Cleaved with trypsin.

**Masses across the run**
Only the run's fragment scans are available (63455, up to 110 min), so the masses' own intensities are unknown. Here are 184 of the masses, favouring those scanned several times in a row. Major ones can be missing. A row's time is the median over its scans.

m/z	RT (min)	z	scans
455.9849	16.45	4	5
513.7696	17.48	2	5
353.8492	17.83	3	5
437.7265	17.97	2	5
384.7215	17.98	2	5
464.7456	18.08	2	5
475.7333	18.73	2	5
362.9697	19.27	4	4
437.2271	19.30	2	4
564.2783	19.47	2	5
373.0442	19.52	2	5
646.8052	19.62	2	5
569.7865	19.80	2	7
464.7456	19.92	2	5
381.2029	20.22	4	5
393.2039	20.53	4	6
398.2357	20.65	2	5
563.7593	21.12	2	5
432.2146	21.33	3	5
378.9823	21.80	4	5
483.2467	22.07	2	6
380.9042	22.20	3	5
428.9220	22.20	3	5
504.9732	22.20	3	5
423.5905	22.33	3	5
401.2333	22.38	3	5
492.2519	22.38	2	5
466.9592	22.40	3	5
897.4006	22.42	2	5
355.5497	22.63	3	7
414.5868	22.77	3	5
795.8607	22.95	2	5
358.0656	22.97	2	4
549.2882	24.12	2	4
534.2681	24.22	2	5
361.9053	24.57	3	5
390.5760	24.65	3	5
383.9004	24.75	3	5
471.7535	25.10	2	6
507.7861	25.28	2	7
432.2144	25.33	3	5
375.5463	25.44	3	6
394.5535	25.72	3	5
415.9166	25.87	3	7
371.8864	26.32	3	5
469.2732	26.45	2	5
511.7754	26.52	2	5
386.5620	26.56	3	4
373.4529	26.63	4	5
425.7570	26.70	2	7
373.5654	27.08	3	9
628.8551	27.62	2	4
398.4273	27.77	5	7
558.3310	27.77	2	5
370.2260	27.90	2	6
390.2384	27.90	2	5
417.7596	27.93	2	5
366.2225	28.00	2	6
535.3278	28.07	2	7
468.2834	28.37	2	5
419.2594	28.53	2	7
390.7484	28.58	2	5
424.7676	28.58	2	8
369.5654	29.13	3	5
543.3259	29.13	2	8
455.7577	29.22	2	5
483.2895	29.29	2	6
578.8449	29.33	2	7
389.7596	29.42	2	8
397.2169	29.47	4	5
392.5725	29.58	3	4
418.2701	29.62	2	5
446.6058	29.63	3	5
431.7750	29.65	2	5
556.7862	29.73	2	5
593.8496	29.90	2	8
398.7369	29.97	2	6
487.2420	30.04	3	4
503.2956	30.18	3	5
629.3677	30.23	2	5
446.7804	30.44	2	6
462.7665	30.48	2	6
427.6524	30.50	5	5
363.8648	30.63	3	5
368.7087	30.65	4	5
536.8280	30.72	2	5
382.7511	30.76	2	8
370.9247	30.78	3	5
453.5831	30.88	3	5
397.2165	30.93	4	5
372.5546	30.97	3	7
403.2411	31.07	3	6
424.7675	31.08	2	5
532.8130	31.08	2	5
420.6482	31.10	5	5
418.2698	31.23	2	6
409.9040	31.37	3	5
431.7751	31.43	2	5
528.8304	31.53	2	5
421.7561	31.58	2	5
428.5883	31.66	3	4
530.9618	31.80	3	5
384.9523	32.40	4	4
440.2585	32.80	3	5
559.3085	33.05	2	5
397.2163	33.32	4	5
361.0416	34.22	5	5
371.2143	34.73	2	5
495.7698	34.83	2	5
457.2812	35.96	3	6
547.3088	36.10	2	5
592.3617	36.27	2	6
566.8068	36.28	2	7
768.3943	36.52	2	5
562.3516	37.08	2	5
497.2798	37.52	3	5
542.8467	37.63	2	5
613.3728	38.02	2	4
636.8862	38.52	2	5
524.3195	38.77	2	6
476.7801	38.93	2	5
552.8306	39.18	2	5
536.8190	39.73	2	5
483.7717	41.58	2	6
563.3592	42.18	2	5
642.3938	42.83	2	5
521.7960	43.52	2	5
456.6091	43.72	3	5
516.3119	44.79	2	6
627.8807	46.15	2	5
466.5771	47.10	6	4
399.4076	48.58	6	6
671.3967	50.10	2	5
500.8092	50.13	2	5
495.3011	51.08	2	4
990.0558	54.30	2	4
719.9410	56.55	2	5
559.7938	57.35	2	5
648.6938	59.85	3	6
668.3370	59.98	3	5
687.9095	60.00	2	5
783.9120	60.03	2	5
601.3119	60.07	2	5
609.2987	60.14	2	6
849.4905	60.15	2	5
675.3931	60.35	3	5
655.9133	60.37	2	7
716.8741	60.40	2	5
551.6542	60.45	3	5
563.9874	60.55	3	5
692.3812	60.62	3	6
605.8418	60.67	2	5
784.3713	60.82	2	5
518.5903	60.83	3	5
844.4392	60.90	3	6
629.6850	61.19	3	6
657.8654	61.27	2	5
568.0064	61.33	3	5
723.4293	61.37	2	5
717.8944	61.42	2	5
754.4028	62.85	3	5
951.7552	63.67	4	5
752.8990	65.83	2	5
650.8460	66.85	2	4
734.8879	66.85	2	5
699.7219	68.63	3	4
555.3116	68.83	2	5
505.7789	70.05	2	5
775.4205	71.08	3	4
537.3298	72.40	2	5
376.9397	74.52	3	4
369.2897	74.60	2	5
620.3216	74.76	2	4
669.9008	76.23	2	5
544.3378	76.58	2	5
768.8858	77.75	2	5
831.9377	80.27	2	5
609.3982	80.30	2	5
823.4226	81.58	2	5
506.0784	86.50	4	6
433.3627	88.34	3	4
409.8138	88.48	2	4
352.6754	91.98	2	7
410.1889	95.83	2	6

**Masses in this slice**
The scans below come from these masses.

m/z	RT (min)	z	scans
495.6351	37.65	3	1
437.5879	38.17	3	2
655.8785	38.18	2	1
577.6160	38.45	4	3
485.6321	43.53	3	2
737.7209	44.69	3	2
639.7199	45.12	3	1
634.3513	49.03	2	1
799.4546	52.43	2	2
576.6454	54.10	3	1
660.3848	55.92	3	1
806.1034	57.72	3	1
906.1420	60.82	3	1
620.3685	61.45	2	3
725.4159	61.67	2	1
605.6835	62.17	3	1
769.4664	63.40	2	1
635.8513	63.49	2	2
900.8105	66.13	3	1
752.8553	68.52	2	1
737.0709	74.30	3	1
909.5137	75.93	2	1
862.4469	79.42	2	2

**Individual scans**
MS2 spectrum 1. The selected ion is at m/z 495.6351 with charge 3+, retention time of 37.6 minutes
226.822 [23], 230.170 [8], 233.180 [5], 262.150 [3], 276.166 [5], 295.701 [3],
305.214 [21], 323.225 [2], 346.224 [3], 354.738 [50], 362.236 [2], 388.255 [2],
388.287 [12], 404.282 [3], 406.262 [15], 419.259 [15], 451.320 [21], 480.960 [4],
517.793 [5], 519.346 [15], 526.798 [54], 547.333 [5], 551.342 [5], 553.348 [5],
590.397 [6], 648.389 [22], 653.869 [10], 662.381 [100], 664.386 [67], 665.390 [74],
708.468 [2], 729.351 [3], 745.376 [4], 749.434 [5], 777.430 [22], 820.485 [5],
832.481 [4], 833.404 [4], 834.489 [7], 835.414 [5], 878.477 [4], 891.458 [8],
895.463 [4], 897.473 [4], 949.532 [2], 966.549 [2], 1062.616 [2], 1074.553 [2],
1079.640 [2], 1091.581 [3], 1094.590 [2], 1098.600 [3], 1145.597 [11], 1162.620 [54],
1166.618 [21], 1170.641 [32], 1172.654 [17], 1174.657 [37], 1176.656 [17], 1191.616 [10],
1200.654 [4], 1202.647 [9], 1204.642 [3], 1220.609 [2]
Call: [+304.2071]-TIEETRK[+304.2071]
Conf.: 99%
Ion assignments: y2-NH3^2 (295.701), cleaved tag (305.214), y3-NH3^2 (346.224), y3^2 (354.738), b1 (406.262), y4^2 (419.259), y1 (451.320), b6^2 (517.793), b2 (519.346), y2-NH3 (590.397), b3 (648.389), y3 (708.468), a4 (749.434), b4 (777.430), y4-NH3 (820.485), b5 (878.477), y5-NH3 (949.532), y5 (966.549), y6-NH3 (1062.616), y6 (1079.640)

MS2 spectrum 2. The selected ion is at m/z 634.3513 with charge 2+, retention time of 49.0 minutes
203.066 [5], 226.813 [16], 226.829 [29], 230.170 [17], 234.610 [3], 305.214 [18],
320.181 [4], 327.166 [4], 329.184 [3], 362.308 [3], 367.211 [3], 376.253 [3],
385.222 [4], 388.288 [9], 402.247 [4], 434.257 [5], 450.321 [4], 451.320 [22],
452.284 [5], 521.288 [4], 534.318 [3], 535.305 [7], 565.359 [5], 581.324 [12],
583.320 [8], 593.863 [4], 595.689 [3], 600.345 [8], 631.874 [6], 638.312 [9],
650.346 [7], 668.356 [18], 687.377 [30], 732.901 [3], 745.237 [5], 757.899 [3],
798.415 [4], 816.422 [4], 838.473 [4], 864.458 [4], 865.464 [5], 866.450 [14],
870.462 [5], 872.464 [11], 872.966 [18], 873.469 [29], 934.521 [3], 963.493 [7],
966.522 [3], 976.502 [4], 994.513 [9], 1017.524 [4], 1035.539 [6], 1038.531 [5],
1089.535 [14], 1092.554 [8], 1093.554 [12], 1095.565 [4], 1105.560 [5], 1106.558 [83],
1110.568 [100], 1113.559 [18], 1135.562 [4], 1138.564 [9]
Call: [+304.2071]-FESPTQVR
Conf.: 99%
Ion assignments: cleaved tag (305.214), y3-NH3 (385.222), y3 (402.247), b1 (452.284), b2 (581.324), y5-NH3 (583.320), y5 (600.345), b3-H2O (650.346), b3 (668.356), y6 (687.377), y7-H2O (798.415), y7 (816.422), b5 (866.450), a6 (966.522), b6-H2O (976.502), b6 (994.513)

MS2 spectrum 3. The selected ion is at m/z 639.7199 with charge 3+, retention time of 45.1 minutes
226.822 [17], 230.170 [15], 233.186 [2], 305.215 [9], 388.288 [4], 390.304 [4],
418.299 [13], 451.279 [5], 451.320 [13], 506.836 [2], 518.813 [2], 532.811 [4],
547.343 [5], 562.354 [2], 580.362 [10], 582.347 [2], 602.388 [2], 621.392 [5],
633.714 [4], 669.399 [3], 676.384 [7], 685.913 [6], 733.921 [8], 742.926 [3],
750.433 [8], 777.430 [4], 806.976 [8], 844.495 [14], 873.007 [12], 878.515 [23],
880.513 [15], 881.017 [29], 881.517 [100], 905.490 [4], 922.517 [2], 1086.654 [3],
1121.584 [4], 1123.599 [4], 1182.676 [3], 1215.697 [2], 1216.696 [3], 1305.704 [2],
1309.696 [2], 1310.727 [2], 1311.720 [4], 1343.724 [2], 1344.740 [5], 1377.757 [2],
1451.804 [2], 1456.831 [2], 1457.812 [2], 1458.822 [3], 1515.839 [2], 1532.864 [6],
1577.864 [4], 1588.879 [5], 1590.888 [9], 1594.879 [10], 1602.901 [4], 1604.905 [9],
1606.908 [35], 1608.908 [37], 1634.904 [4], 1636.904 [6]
Call: [+304.2071]-IEETQK[+304.2071]EK[+304.2071]
Conf.: 99%
Ion assignments: cleaved tag (305.215), a1 (390.304), b1 (418.299), y1 (451.320), y3^2 (506.836), b2 (547.343), y2-H2O (562.354), y2 (580.362), y5^2 (621.392), p-H2O^3 (633.714), b6^2 (669.399), b3 (676.384), y6^2 (685.913), b7^2 (733.921), y7^2 (750.433), b4 (777.430), b5 (905.490)

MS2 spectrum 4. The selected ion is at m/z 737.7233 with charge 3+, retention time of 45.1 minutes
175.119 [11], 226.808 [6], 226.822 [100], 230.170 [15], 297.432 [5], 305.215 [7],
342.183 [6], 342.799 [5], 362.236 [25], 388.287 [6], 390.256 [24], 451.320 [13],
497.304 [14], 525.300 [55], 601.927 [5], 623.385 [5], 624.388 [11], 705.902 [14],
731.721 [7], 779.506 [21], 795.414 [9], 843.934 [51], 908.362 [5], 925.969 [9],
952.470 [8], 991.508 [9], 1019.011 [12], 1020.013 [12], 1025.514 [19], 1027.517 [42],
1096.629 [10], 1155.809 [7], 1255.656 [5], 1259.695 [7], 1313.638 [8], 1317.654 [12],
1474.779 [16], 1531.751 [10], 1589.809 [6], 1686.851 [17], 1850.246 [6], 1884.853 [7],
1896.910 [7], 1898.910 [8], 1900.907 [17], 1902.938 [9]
Call: [+304.2071]-GYPN[+0.9840]SQYTTDATK[+304.2071]R
Conf.: 85%
Not ruled out: [+304.2071]-GYPNSQ[+0.9840]YTTDATK[+304.2071]R (15%)
Positional isomers that this scan does not fully resolve.
Ion assignments, assuming the first: y1 (175.119), cleaved tag (305.215), b1 (362.236), y4^2 (390.256), a2 (497.304), b2 (525.300), p-H2O^3 (731.721), y4 (779.506), y11^2 (795.414), y12^2 (843.934), b6 (952.470), y7 (1096.629), y8 (1259.695), y10 (1474.779), y11 (1589.809), y12 (1686.851)

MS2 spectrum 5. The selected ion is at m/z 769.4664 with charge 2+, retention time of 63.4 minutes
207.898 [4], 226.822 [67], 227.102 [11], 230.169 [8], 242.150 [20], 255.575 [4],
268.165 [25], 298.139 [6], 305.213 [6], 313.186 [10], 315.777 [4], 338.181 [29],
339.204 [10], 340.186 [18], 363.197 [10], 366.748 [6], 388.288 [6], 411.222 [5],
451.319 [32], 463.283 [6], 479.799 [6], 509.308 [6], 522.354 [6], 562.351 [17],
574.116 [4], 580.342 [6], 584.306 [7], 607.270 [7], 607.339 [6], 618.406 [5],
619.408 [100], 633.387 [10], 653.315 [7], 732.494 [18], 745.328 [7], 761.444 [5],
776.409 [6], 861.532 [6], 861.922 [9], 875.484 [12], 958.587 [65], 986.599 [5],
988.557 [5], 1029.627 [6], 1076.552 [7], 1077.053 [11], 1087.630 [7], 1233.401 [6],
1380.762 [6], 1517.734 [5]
Call: LQAPVAPELPAK[+304.2071]
Conf.: 99%
Ion assignments: PE internal (227.102), b2 (242.150), APV internal (268.165), APE internal (298.139), cleaved tag (305.213), b3 (313.186), APVA internal (339.204), PEL internal (340.186), APEL internal (411.222), y1 (451.319), y6^2 (479.799), b5 (509.308), y2 (522.354), b6 (580.342), y3 (619.408), y4 (732.494), y5 (861.532), y6 (958.587), y7 (1029.627)

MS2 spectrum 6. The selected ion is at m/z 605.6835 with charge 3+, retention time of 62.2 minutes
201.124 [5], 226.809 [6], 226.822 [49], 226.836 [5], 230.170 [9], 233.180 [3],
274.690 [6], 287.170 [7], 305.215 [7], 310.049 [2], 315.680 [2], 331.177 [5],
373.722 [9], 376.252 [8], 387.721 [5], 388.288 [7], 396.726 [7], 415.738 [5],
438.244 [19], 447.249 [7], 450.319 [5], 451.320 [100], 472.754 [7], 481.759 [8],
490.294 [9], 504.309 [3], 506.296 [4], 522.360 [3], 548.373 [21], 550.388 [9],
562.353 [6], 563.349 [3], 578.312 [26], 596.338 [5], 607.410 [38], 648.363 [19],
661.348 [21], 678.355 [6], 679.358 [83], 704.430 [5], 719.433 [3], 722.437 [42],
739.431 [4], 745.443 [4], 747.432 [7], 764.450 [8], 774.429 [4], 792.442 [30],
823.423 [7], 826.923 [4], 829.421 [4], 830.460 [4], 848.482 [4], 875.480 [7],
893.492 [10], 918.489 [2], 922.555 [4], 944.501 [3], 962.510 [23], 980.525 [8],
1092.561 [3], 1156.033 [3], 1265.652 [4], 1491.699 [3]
Call: [+304.2071]-TGDTITSIN[+0.9840]GVK[+304.2071]
Conf.: 99%
Ion assignments: SI internal (201.124), cleaved tag (305.215), y1 (451.320), y2 (550.388), b3 (578.312), y3 (607.410), b4-H2O (661.348), b4 (679.358), y4-H2O (704.430), y4 (722.437), a5 (764.450), b5-H2O (774.429), b5 (792.442), b6-H2O (875.480), b6 (893.492), y6 (922.555), b7-H2O (962.510), b7 (980.525), b10 (1265.652)

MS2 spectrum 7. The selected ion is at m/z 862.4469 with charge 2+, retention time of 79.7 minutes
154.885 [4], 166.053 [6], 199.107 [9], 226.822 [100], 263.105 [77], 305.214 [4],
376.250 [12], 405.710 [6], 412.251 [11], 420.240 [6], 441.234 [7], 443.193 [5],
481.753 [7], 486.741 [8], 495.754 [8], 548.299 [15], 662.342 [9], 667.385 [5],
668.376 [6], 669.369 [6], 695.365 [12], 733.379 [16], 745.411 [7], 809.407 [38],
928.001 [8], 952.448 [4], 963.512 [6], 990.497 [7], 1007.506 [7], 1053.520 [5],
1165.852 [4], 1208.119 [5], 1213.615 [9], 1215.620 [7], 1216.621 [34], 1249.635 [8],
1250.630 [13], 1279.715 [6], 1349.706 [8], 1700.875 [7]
Call: [+304.2071]-DQFNPTIEVIPM[+15.9949]
Conf.: 99%
Ion assignments: y1 (166.053), y2-CH4SO (199.107), y2 (263.105), cleaved tag (305.214), b1 (420.240), PTIE internal (441.234), b2 (548.299), b3 (695.365), b4 (809.407), b6 (1007.506), b8 (1249.635)

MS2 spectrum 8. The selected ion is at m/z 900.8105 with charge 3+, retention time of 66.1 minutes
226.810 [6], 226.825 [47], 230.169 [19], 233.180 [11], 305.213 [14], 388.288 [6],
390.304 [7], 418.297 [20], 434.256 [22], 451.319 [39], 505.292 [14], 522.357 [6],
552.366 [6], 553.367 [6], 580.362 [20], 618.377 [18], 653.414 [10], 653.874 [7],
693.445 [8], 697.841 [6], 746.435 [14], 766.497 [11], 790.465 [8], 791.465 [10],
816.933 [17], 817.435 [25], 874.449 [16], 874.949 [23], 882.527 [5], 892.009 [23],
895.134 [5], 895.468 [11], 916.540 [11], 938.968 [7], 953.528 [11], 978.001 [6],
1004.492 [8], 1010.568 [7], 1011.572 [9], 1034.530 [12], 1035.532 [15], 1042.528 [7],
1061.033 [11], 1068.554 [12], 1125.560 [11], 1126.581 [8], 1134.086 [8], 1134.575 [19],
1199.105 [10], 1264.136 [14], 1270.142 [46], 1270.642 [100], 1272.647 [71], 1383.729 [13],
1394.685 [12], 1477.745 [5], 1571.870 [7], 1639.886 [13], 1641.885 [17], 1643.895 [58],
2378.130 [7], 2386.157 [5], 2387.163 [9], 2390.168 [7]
Call: [+304.2071]-EALQAVYARPNDDEMIEK[+304.2071]
Conf.: 99%
Ion assignments: cleaved tag (305.213), b1 (434.256), y1 (451.319), b2 (505.292), y2 (580.362), b3 (618.377), b9^2 (653.874), y3 (693.445), y9^2 (697.841), b4 (746.435), b12^2 (816.933), b12^2 iso1 (817.435), b13^2 (874.449), b13^2 iso1 (874.949), p-NH3^3 (895.134), p-NH3^3 iso1 (895.468), b6 (916.540), b14^2 (938.968), y5 (953.528), y14^2 (978.001), b15^2 (1004.492), b16^2 (1061.033), y6 (1068.554), b17^2 (1125.560), y17^2 (1134.086), y9 (1394.685)
Likely interfering peptide: [+304.2071]-IGTVDEDLTTK[+304.2071], charge 2, m/z 900.51; its peaks: y2 (552.366), y3 (653.414), y4 (766.497), b5 (790.465), y6 (1010.568), b7 (1034.530)

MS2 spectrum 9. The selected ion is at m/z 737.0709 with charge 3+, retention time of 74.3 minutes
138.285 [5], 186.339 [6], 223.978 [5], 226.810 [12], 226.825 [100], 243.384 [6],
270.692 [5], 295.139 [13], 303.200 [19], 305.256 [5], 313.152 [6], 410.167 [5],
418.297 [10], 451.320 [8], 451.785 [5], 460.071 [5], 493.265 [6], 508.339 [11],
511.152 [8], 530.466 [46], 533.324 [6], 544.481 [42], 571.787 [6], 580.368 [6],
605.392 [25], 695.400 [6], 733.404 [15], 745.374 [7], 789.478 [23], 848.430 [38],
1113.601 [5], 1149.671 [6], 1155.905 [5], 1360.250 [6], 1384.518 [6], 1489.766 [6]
Call: [+304.2071]-IN[+0.9840]AEDPNTFLPSPGK[+304.2071]
Conf.: 99%
Ion assignments: PNT-H2O internal (295.139), y3^2 (303.200), PNT internal (313.152), b1 (418.297), y1 (451.320), y6^2 (451.785), y2 (508.339), b2 (533.324), y3 (605.392), b4 (733.404), y5 (789.478), b5 (848.430)

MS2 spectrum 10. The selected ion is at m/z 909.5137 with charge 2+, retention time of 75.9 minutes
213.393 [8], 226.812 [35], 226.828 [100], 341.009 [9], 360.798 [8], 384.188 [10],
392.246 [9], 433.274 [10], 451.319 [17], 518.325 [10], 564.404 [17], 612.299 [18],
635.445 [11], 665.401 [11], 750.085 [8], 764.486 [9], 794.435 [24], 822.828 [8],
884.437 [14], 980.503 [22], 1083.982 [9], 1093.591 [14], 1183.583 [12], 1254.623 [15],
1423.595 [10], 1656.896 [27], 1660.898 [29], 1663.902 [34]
Call: [+304.2071]-SFTEDGLEALK[+304.2071]
Conf.: 90%
Ion assignments: b1 (392.246), y1 (451.319), y2 (564.404), y3 (635.445), y4 (764.486), b5 (884.437), b8 (1183.583), b9 (1254.623)

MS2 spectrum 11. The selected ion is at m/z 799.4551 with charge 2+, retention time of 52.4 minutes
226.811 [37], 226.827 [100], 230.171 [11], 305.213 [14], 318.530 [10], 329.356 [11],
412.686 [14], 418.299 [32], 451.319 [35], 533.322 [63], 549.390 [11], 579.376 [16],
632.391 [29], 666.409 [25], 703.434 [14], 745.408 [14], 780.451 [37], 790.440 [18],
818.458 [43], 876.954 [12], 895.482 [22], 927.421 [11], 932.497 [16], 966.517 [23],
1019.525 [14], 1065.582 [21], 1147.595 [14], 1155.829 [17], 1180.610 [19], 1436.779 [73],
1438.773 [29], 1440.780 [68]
Call: [+304.2071]-LN[+0.9840]VADNSGAK[+304.2071]
Conf.: 99%
Ion assignments: cleaved tag (305.213), b1 (418.299), y1 (451.319), b2 (533.322), y3 (579.376), b3 (632.391), y4 (666.409), b4 (703.434), y5 (780.451), p-H2O^2 (790.440), b5 (818.458), y6 (895.482), b6 (932.497), y7 (966.517), b7 (1019.525), y8 (1065.582), b9 (1147.595), y9 (1180.610)

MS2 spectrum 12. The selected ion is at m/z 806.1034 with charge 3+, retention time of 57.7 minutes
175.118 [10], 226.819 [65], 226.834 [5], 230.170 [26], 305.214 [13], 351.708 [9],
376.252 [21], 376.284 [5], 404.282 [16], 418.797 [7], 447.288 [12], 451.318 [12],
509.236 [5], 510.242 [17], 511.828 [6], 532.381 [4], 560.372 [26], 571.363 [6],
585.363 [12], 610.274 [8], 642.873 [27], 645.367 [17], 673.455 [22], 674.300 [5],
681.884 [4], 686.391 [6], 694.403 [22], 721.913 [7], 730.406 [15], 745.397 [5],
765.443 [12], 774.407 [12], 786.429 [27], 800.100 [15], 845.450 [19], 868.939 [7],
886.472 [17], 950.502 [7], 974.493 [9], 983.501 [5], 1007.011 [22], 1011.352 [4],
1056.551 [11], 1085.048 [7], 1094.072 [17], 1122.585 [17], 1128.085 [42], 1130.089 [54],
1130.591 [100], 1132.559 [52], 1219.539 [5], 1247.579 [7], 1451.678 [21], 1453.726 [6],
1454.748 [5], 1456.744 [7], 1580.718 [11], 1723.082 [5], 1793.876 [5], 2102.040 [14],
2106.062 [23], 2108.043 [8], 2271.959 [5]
Call: [+304.2071]-VK[+304.2071]EGFDSAEAEQQLTR
Conf.: 99%
Ion assignments: y1 (175.118), cleaved tag (305.214), a1 (376.284), b1 (404.282), b2^2 (418.797), b4^2 (511.828), b5^2 (585.363), b6^2 (642.873), y5 (645.367), b7^2 (686.391), b8^2 (721.913), y6 (774.407), b9^2 (786.429), p-H2O^3 (800.100), y7 (845.450), b11^2 (886.472), b12^2 (950.502), y8 (974.493), y15^2 (1007.011), y10 (1132.559), y11 (1247.579), y13 (1451.678), y14 (1580.718)

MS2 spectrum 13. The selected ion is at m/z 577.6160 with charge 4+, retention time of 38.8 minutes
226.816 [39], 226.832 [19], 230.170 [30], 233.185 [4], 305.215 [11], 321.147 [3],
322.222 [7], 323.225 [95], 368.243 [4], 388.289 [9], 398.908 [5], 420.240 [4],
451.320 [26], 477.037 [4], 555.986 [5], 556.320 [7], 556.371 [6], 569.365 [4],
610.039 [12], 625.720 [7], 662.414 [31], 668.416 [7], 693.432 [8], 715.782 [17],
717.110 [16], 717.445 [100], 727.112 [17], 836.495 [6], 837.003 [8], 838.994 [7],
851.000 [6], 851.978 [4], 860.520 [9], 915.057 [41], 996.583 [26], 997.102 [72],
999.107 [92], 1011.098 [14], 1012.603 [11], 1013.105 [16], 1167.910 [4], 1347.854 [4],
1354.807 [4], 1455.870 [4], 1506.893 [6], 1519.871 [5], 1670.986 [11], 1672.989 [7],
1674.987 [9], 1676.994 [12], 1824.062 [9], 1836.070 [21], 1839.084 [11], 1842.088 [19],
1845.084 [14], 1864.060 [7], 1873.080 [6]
Call: no reliable match

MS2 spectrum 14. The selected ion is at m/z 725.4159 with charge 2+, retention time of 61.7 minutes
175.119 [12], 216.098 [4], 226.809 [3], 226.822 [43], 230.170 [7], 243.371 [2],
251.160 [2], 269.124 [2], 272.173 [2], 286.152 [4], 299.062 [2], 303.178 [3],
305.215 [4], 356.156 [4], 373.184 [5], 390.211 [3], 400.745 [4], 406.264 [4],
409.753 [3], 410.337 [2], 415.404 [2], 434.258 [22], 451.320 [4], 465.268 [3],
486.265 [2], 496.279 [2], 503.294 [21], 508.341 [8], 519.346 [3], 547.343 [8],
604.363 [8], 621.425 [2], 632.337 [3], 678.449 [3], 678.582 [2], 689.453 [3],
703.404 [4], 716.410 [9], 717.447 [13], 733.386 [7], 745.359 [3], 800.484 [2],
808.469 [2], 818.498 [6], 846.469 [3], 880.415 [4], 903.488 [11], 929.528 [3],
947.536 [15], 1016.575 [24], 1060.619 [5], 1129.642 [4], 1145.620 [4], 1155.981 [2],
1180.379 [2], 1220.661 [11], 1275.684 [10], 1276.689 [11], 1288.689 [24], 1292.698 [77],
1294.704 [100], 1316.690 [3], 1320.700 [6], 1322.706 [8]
Call: [+304.2071]-EIGITELSQR
Conf.: 99%
Ion assignments: y1 (175.119), y2-NH3 (286.152), y2 (303.178), cleaved tag (305.215), y3-NH3 (373.184), y3 (390.211), a1 (406.264), b1 (434.258), y4-NH3 (486.265), y4 (503.294), a2 (519.346), b2 (547.343), b3 (604.363), y5 (632.337), a4 (689.453), p-H2O^2 (716.410), b4 (717.447), y6 (733.386), b5-H2O (800.484), b5 (818.498), y7 (846.469), y8 (903.488), b6-H2O (929.528), b6 (947.536), y9 (1016.575), b7 (1060.619), b8-H2O (1129.642)

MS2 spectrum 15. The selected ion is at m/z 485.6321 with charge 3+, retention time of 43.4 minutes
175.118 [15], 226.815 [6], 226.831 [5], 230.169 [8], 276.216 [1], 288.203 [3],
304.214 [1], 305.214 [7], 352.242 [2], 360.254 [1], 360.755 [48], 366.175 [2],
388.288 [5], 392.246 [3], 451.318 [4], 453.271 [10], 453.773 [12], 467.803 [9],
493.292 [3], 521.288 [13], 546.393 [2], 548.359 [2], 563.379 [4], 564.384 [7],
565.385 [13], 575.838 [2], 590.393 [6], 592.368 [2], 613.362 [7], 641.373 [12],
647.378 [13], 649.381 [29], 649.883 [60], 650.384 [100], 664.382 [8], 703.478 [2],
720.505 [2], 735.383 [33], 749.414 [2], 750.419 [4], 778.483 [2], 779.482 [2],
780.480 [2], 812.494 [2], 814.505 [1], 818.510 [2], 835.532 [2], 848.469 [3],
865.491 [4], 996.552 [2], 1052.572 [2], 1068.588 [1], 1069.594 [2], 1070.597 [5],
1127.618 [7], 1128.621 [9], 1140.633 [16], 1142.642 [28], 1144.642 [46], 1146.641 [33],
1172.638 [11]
Call: [+304.2071]-SEVDLK[+304.2071]R
Conf.: 99%
Ion assignments: y1 (175.118), y2^2 (304.214), cleaved tag (305.214), y3-NH3^2 (352.242), y3^2 (360.755), b1 (392.246), y5^2 (467.803), a2 (493.292), b2 (521.288), y2-NH3 (590.393), a3 (592.368), y3-NH3 (703.478), y3 (720.505), b4 (735.383), y4-NH3 (818.510), y4 (835.532), b5 (848.469)

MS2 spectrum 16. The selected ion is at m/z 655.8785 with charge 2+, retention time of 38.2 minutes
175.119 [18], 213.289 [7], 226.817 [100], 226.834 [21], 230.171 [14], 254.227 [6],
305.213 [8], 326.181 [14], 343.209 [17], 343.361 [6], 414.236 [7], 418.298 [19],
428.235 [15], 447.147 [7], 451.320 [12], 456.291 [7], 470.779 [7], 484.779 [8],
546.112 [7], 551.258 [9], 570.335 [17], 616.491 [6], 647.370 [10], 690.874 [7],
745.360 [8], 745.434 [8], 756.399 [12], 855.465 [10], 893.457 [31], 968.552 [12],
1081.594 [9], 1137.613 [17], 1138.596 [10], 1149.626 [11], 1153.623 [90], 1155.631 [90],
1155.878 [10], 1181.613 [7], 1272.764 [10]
Call: [+304.2071]-LHGENIPAR
Conf.: 99%
Ion assignments: y1 (175.119), cleaved tag (305.213), y3-NH3 (326.181), y3 (343.209), b1 (418.298), b5^2 (428.235), y4 (456.291), b6^2 (484.779), y5 (570.335), p-NH3^2 (647.370), y7 (756.399), b5 (855.465), y8 (893.457), b6 (968.552)

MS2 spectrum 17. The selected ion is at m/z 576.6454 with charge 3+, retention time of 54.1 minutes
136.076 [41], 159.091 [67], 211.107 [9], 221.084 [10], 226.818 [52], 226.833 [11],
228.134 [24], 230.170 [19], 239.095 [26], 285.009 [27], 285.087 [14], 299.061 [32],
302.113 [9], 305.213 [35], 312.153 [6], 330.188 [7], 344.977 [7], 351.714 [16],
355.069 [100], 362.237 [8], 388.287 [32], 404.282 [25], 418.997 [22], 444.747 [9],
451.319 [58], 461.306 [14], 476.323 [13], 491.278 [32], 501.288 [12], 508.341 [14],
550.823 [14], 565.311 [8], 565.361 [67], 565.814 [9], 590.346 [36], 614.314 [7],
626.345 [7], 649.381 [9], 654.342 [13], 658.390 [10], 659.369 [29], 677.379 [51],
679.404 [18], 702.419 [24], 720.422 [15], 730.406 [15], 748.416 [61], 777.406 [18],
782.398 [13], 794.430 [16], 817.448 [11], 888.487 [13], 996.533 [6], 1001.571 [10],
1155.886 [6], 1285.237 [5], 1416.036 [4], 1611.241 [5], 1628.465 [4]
Call: [+304.2071]-VGESAWDNNK[+304.2071]
Conf.: 99%
Ion assignments: W immonium (159.091), cleaved tag (305.213), b1 (404.282), y1 (451.319), b2 (461.306), y2 (565.361), b3 (590.346), a4 (649.381), b4-H2O (659.369), b4 (677.379), y3 (679.404), a5 (720.422), b5-H2O (730.406), b5 (748.416), y4-NH3 (777.406), y4 (794.430)

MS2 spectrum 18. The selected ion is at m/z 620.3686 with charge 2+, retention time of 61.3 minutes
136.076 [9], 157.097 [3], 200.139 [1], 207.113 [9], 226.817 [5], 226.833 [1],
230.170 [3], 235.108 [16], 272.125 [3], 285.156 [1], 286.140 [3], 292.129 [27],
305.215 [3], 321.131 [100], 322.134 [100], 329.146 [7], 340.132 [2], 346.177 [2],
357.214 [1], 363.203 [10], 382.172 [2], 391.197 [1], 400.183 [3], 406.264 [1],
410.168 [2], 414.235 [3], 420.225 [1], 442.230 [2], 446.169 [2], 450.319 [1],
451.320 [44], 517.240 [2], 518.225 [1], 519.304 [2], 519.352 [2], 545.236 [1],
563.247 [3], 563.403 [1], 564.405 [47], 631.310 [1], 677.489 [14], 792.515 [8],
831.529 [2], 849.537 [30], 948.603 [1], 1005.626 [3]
Call: YAGVGDIIK[+304.2071]
Conf.: 99%
Ion assignments: Y immonium (136.076), GV internal (157.097), a2 (207.113), b2 (235.108), VGD internal (272.125), AGVG internal (285.156), GDI internal (286.140), b3 (292.129), cleaved tag (305.215), GVGD internal (329.146), a4 (363.203), b4 (391.197), y1 (451.320), b6-H2O (545.236), b6 (563.247), y2 (564.405), y3 (677.489), y4 (792.515), y5-H2O (831.529), y5 (849.537), y6 (948.603), y7 (1005.626)

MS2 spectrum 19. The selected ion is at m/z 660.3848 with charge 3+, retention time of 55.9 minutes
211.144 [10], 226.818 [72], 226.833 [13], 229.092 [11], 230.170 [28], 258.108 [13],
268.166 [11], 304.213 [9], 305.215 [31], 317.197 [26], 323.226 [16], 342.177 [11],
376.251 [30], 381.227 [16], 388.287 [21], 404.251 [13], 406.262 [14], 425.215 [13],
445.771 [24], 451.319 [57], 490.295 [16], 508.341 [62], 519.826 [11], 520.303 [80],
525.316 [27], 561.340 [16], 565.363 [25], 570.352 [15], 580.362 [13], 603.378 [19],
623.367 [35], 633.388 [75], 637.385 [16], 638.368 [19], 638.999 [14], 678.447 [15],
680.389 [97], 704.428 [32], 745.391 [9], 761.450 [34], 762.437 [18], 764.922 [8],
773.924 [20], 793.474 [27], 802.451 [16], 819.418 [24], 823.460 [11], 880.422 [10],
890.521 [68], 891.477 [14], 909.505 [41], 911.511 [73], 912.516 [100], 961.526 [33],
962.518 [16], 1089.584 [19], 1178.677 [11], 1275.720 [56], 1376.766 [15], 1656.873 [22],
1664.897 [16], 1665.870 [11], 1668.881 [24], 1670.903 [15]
Call: [+304.2071]-ANLTPELEAERK[+304.2071]
Conf.: 99%
Ion assignments: y2^2 (304.213), cleaved tag (305.215), b1 (376.251), y4^2 (404.251), y1 (451.319), b2 (490.295), y6^2 (525.316), b3 (603.378), y8^2 (638.368), b4 (704.428), b11^2 (764.922), y11^2 (802.451), b6-H2O (912.516), y7 (1178.677), y8 (1275.720), y9 (1376.766)
Likely interfering peptide: [+304.2071]-TNLQEAQPLGNGK[+304.2071], charge 3, m/z 660.04; its peaks: y2 (508.341), b2 (520.303), b3 (633.388), b4 (761.450), b6 (961.526), b7 (1089.584)

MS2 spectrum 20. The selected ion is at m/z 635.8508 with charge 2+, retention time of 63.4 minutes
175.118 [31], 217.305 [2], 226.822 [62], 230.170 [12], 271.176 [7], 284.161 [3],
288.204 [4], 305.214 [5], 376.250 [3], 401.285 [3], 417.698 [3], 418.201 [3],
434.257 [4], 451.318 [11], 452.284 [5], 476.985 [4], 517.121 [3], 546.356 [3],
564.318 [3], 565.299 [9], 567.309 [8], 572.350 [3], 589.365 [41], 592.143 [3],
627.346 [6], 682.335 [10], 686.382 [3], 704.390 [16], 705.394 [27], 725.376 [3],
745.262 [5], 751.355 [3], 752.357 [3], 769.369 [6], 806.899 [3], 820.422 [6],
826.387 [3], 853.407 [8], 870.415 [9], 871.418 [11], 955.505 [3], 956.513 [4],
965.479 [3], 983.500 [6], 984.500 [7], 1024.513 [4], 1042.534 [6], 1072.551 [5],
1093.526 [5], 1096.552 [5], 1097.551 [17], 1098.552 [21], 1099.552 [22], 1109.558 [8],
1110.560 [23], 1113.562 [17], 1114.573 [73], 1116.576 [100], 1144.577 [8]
Call: [+304.2071]-FDDSTLIR
Conf.: 99%
Ion assignments: y1 (175.118), y2-NH3 (271.176), y2 (288.204), cleaved tag (305.214), y3 (401.285), b1 (452.284), b2 (567.309), y5 (589.365), b3 (682.335), y6-H2O (686.382), y6 (704.390), b4-H2O (751.355), b4 (769.369), b5 (870.415), a6 (955.505), a6 iso1 (956.513), b6 (983.500), b6 iso1 (984.500)

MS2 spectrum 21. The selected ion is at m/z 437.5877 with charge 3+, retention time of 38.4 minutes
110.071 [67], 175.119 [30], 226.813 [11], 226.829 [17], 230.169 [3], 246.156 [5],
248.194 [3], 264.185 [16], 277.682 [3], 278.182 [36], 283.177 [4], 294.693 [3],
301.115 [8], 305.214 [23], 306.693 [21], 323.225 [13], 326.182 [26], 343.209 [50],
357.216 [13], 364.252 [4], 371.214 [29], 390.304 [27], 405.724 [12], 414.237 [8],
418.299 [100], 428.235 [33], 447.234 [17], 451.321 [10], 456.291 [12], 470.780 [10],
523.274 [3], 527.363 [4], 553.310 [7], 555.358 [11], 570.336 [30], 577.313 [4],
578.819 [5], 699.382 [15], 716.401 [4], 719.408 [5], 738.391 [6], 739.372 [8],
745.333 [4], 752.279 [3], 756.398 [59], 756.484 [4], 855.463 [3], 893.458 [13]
The same neutral mass as scan 16, at another charge and at about the same time. The peaks in common include scan 16's b5, b5^2, y1, y3, y4, y5, y7 and y8.
Call: [+304.2071]-LHGENIPAR
Conf.: 99%
Ion assignments: H immonium (110.071), y1 (175.119), y2 (246.156), b2^2 (278.182), GEN internal (301.115), cleaved tag (305.214), b3^2 (306.693), y3-NH3 (326.182), y3 (343.209), b4^2 (371.214), a1 (390.304), b1 (418.299), b5^2 (428.235), y8^2 (447.234), y4 (456.291), a2 (527.363), y5-NH3 (553.310), b2 (555.358), y5 (570.336), y6 (699.382), y7-H2O (738.391), y7-NH3 (739.372), y7 (756.398), b5 (855.463), y8 (893.458)

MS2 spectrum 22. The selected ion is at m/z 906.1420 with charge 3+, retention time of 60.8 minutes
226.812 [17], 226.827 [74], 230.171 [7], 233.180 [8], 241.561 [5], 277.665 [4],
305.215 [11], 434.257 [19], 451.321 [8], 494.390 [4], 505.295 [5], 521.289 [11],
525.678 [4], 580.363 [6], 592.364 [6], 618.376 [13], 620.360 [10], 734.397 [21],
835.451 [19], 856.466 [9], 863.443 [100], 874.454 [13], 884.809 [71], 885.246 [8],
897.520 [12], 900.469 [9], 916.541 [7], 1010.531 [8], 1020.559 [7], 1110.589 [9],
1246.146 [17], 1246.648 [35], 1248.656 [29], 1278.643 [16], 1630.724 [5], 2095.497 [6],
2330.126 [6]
Relative to scan 8, this peptide measures about 15.99 Da heavier. The peaks in common include that scan's b1, b2, b3, b6, b13^2, y1 and y2.
Call: [+304.2071]-EALQAVYARPNDDEM[+15.9949]IEK[+304.2071]
Conf.: 90%
Ion assignments: cleaved tag (305.215), b1 (434.257), y1 (451.321), b2 (505.295), y2 (580.363), b3 (618.376), b13^2 (874.454), p-CH4SO^3 (884.809), p-NH3^3 (900.469), b6 (916.541), y6-CH4SO (1020.559)

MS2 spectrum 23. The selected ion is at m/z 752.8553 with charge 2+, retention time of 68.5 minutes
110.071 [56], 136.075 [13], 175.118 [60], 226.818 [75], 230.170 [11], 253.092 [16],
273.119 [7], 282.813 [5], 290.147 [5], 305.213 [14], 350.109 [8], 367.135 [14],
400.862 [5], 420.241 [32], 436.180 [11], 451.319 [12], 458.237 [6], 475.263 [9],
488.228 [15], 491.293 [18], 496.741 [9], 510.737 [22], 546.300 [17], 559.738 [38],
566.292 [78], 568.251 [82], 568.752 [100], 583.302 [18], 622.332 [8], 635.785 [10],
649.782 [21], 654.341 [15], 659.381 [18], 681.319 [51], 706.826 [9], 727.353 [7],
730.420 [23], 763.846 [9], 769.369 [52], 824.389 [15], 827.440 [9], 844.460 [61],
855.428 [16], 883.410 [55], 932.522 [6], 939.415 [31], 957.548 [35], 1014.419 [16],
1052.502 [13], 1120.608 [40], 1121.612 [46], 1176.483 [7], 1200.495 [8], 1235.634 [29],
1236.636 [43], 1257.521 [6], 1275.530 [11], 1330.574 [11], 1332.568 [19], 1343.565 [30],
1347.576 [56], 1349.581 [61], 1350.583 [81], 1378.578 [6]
Call: [+304.2071]-WMSDDLYDR
Conf.: 99%
Ion assignments: Y immonium (136.075), y1 (175.118), y2-NH3 (273.119), y2 (290.147), cleaved tag (305.213), y3-NH3 (436.180), b1 (491.293), y4 (566.292), b2 (622.332), y5 (681.319), b4 (824.389), b5 (939.415), y8 (1014.419), b6 (1052.502)
Likely interfering peptide: [+304.2071]-DYADNHDYINALANSVR, charge 3, m/z 752.37; its peaks: y4 (475.263), y5 (546.300), b2 (583.302), b3 (654.341), y6 (659.381), y7 (730.420), b4 (769.369), y8 (844.460), b5 (883.410), y9 (957.548), y10 (1120.608), y11 (1235.634)

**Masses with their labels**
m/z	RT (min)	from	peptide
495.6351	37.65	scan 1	[+304.2071]-TIEETRK[+304.2071]
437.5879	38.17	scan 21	[+304.2071]-LHGENIPAR
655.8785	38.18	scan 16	[+304.2071]-LHGENIPAR
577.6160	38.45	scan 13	unassigned
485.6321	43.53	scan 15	[+304.2071]-SEVDLK[+304.2071]R
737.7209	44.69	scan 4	[+304.2071]-GYPN[+0.9840]SQYTTDATK[+304.2071]R (site uncertain)
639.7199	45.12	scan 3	[+304.2071]-IEETQK[+304.2071]EK[+304.2071]
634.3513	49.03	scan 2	[+304.2071]-FESPTQVR
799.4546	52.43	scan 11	[+304.2071]-LN[+0.9840]VADNSGAK[+304.2071]
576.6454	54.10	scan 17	[+304.2071]-VGESAWDNNK[+304.2071]
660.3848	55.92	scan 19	[+304.2071]-ANLTPELEAERK[+304.2071]
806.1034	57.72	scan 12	[+304.2071]-VK[+304.2071]EGFDSAEAEQQLTR
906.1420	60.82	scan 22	[+304.2071]-EALQAVYARPNDDEM[+15.9949]IEK[+304.2071]
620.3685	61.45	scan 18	YAGVGDIIK[+304.2071]
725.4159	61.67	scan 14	[+304.2071]-EIGITELSQR
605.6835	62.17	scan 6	[+304.2071]-TGDTITSIN[+0.9840]GVK[+304.2071]
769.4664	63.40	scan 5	LQAPVAPELPAK[+304.2071]
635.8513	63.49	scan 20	[+304.2071]-FDDSTLIR
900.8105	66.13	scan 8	[+304.2071]-EALQAVYARPNDDEMIEK[+304.2071]
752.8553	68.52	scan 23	[+304.2071]-WMSDDLYDR
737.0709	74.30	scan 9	[+304.2071]-IN[+0.9840]AEDPNTFLPSPGK[+304.2071]
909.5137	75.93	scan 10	[+304.2071]-SFTEDGLEALK[+304.2071]
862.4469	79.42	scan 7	[+304.2071]-DQFNPTIEVIPM[+15.9949]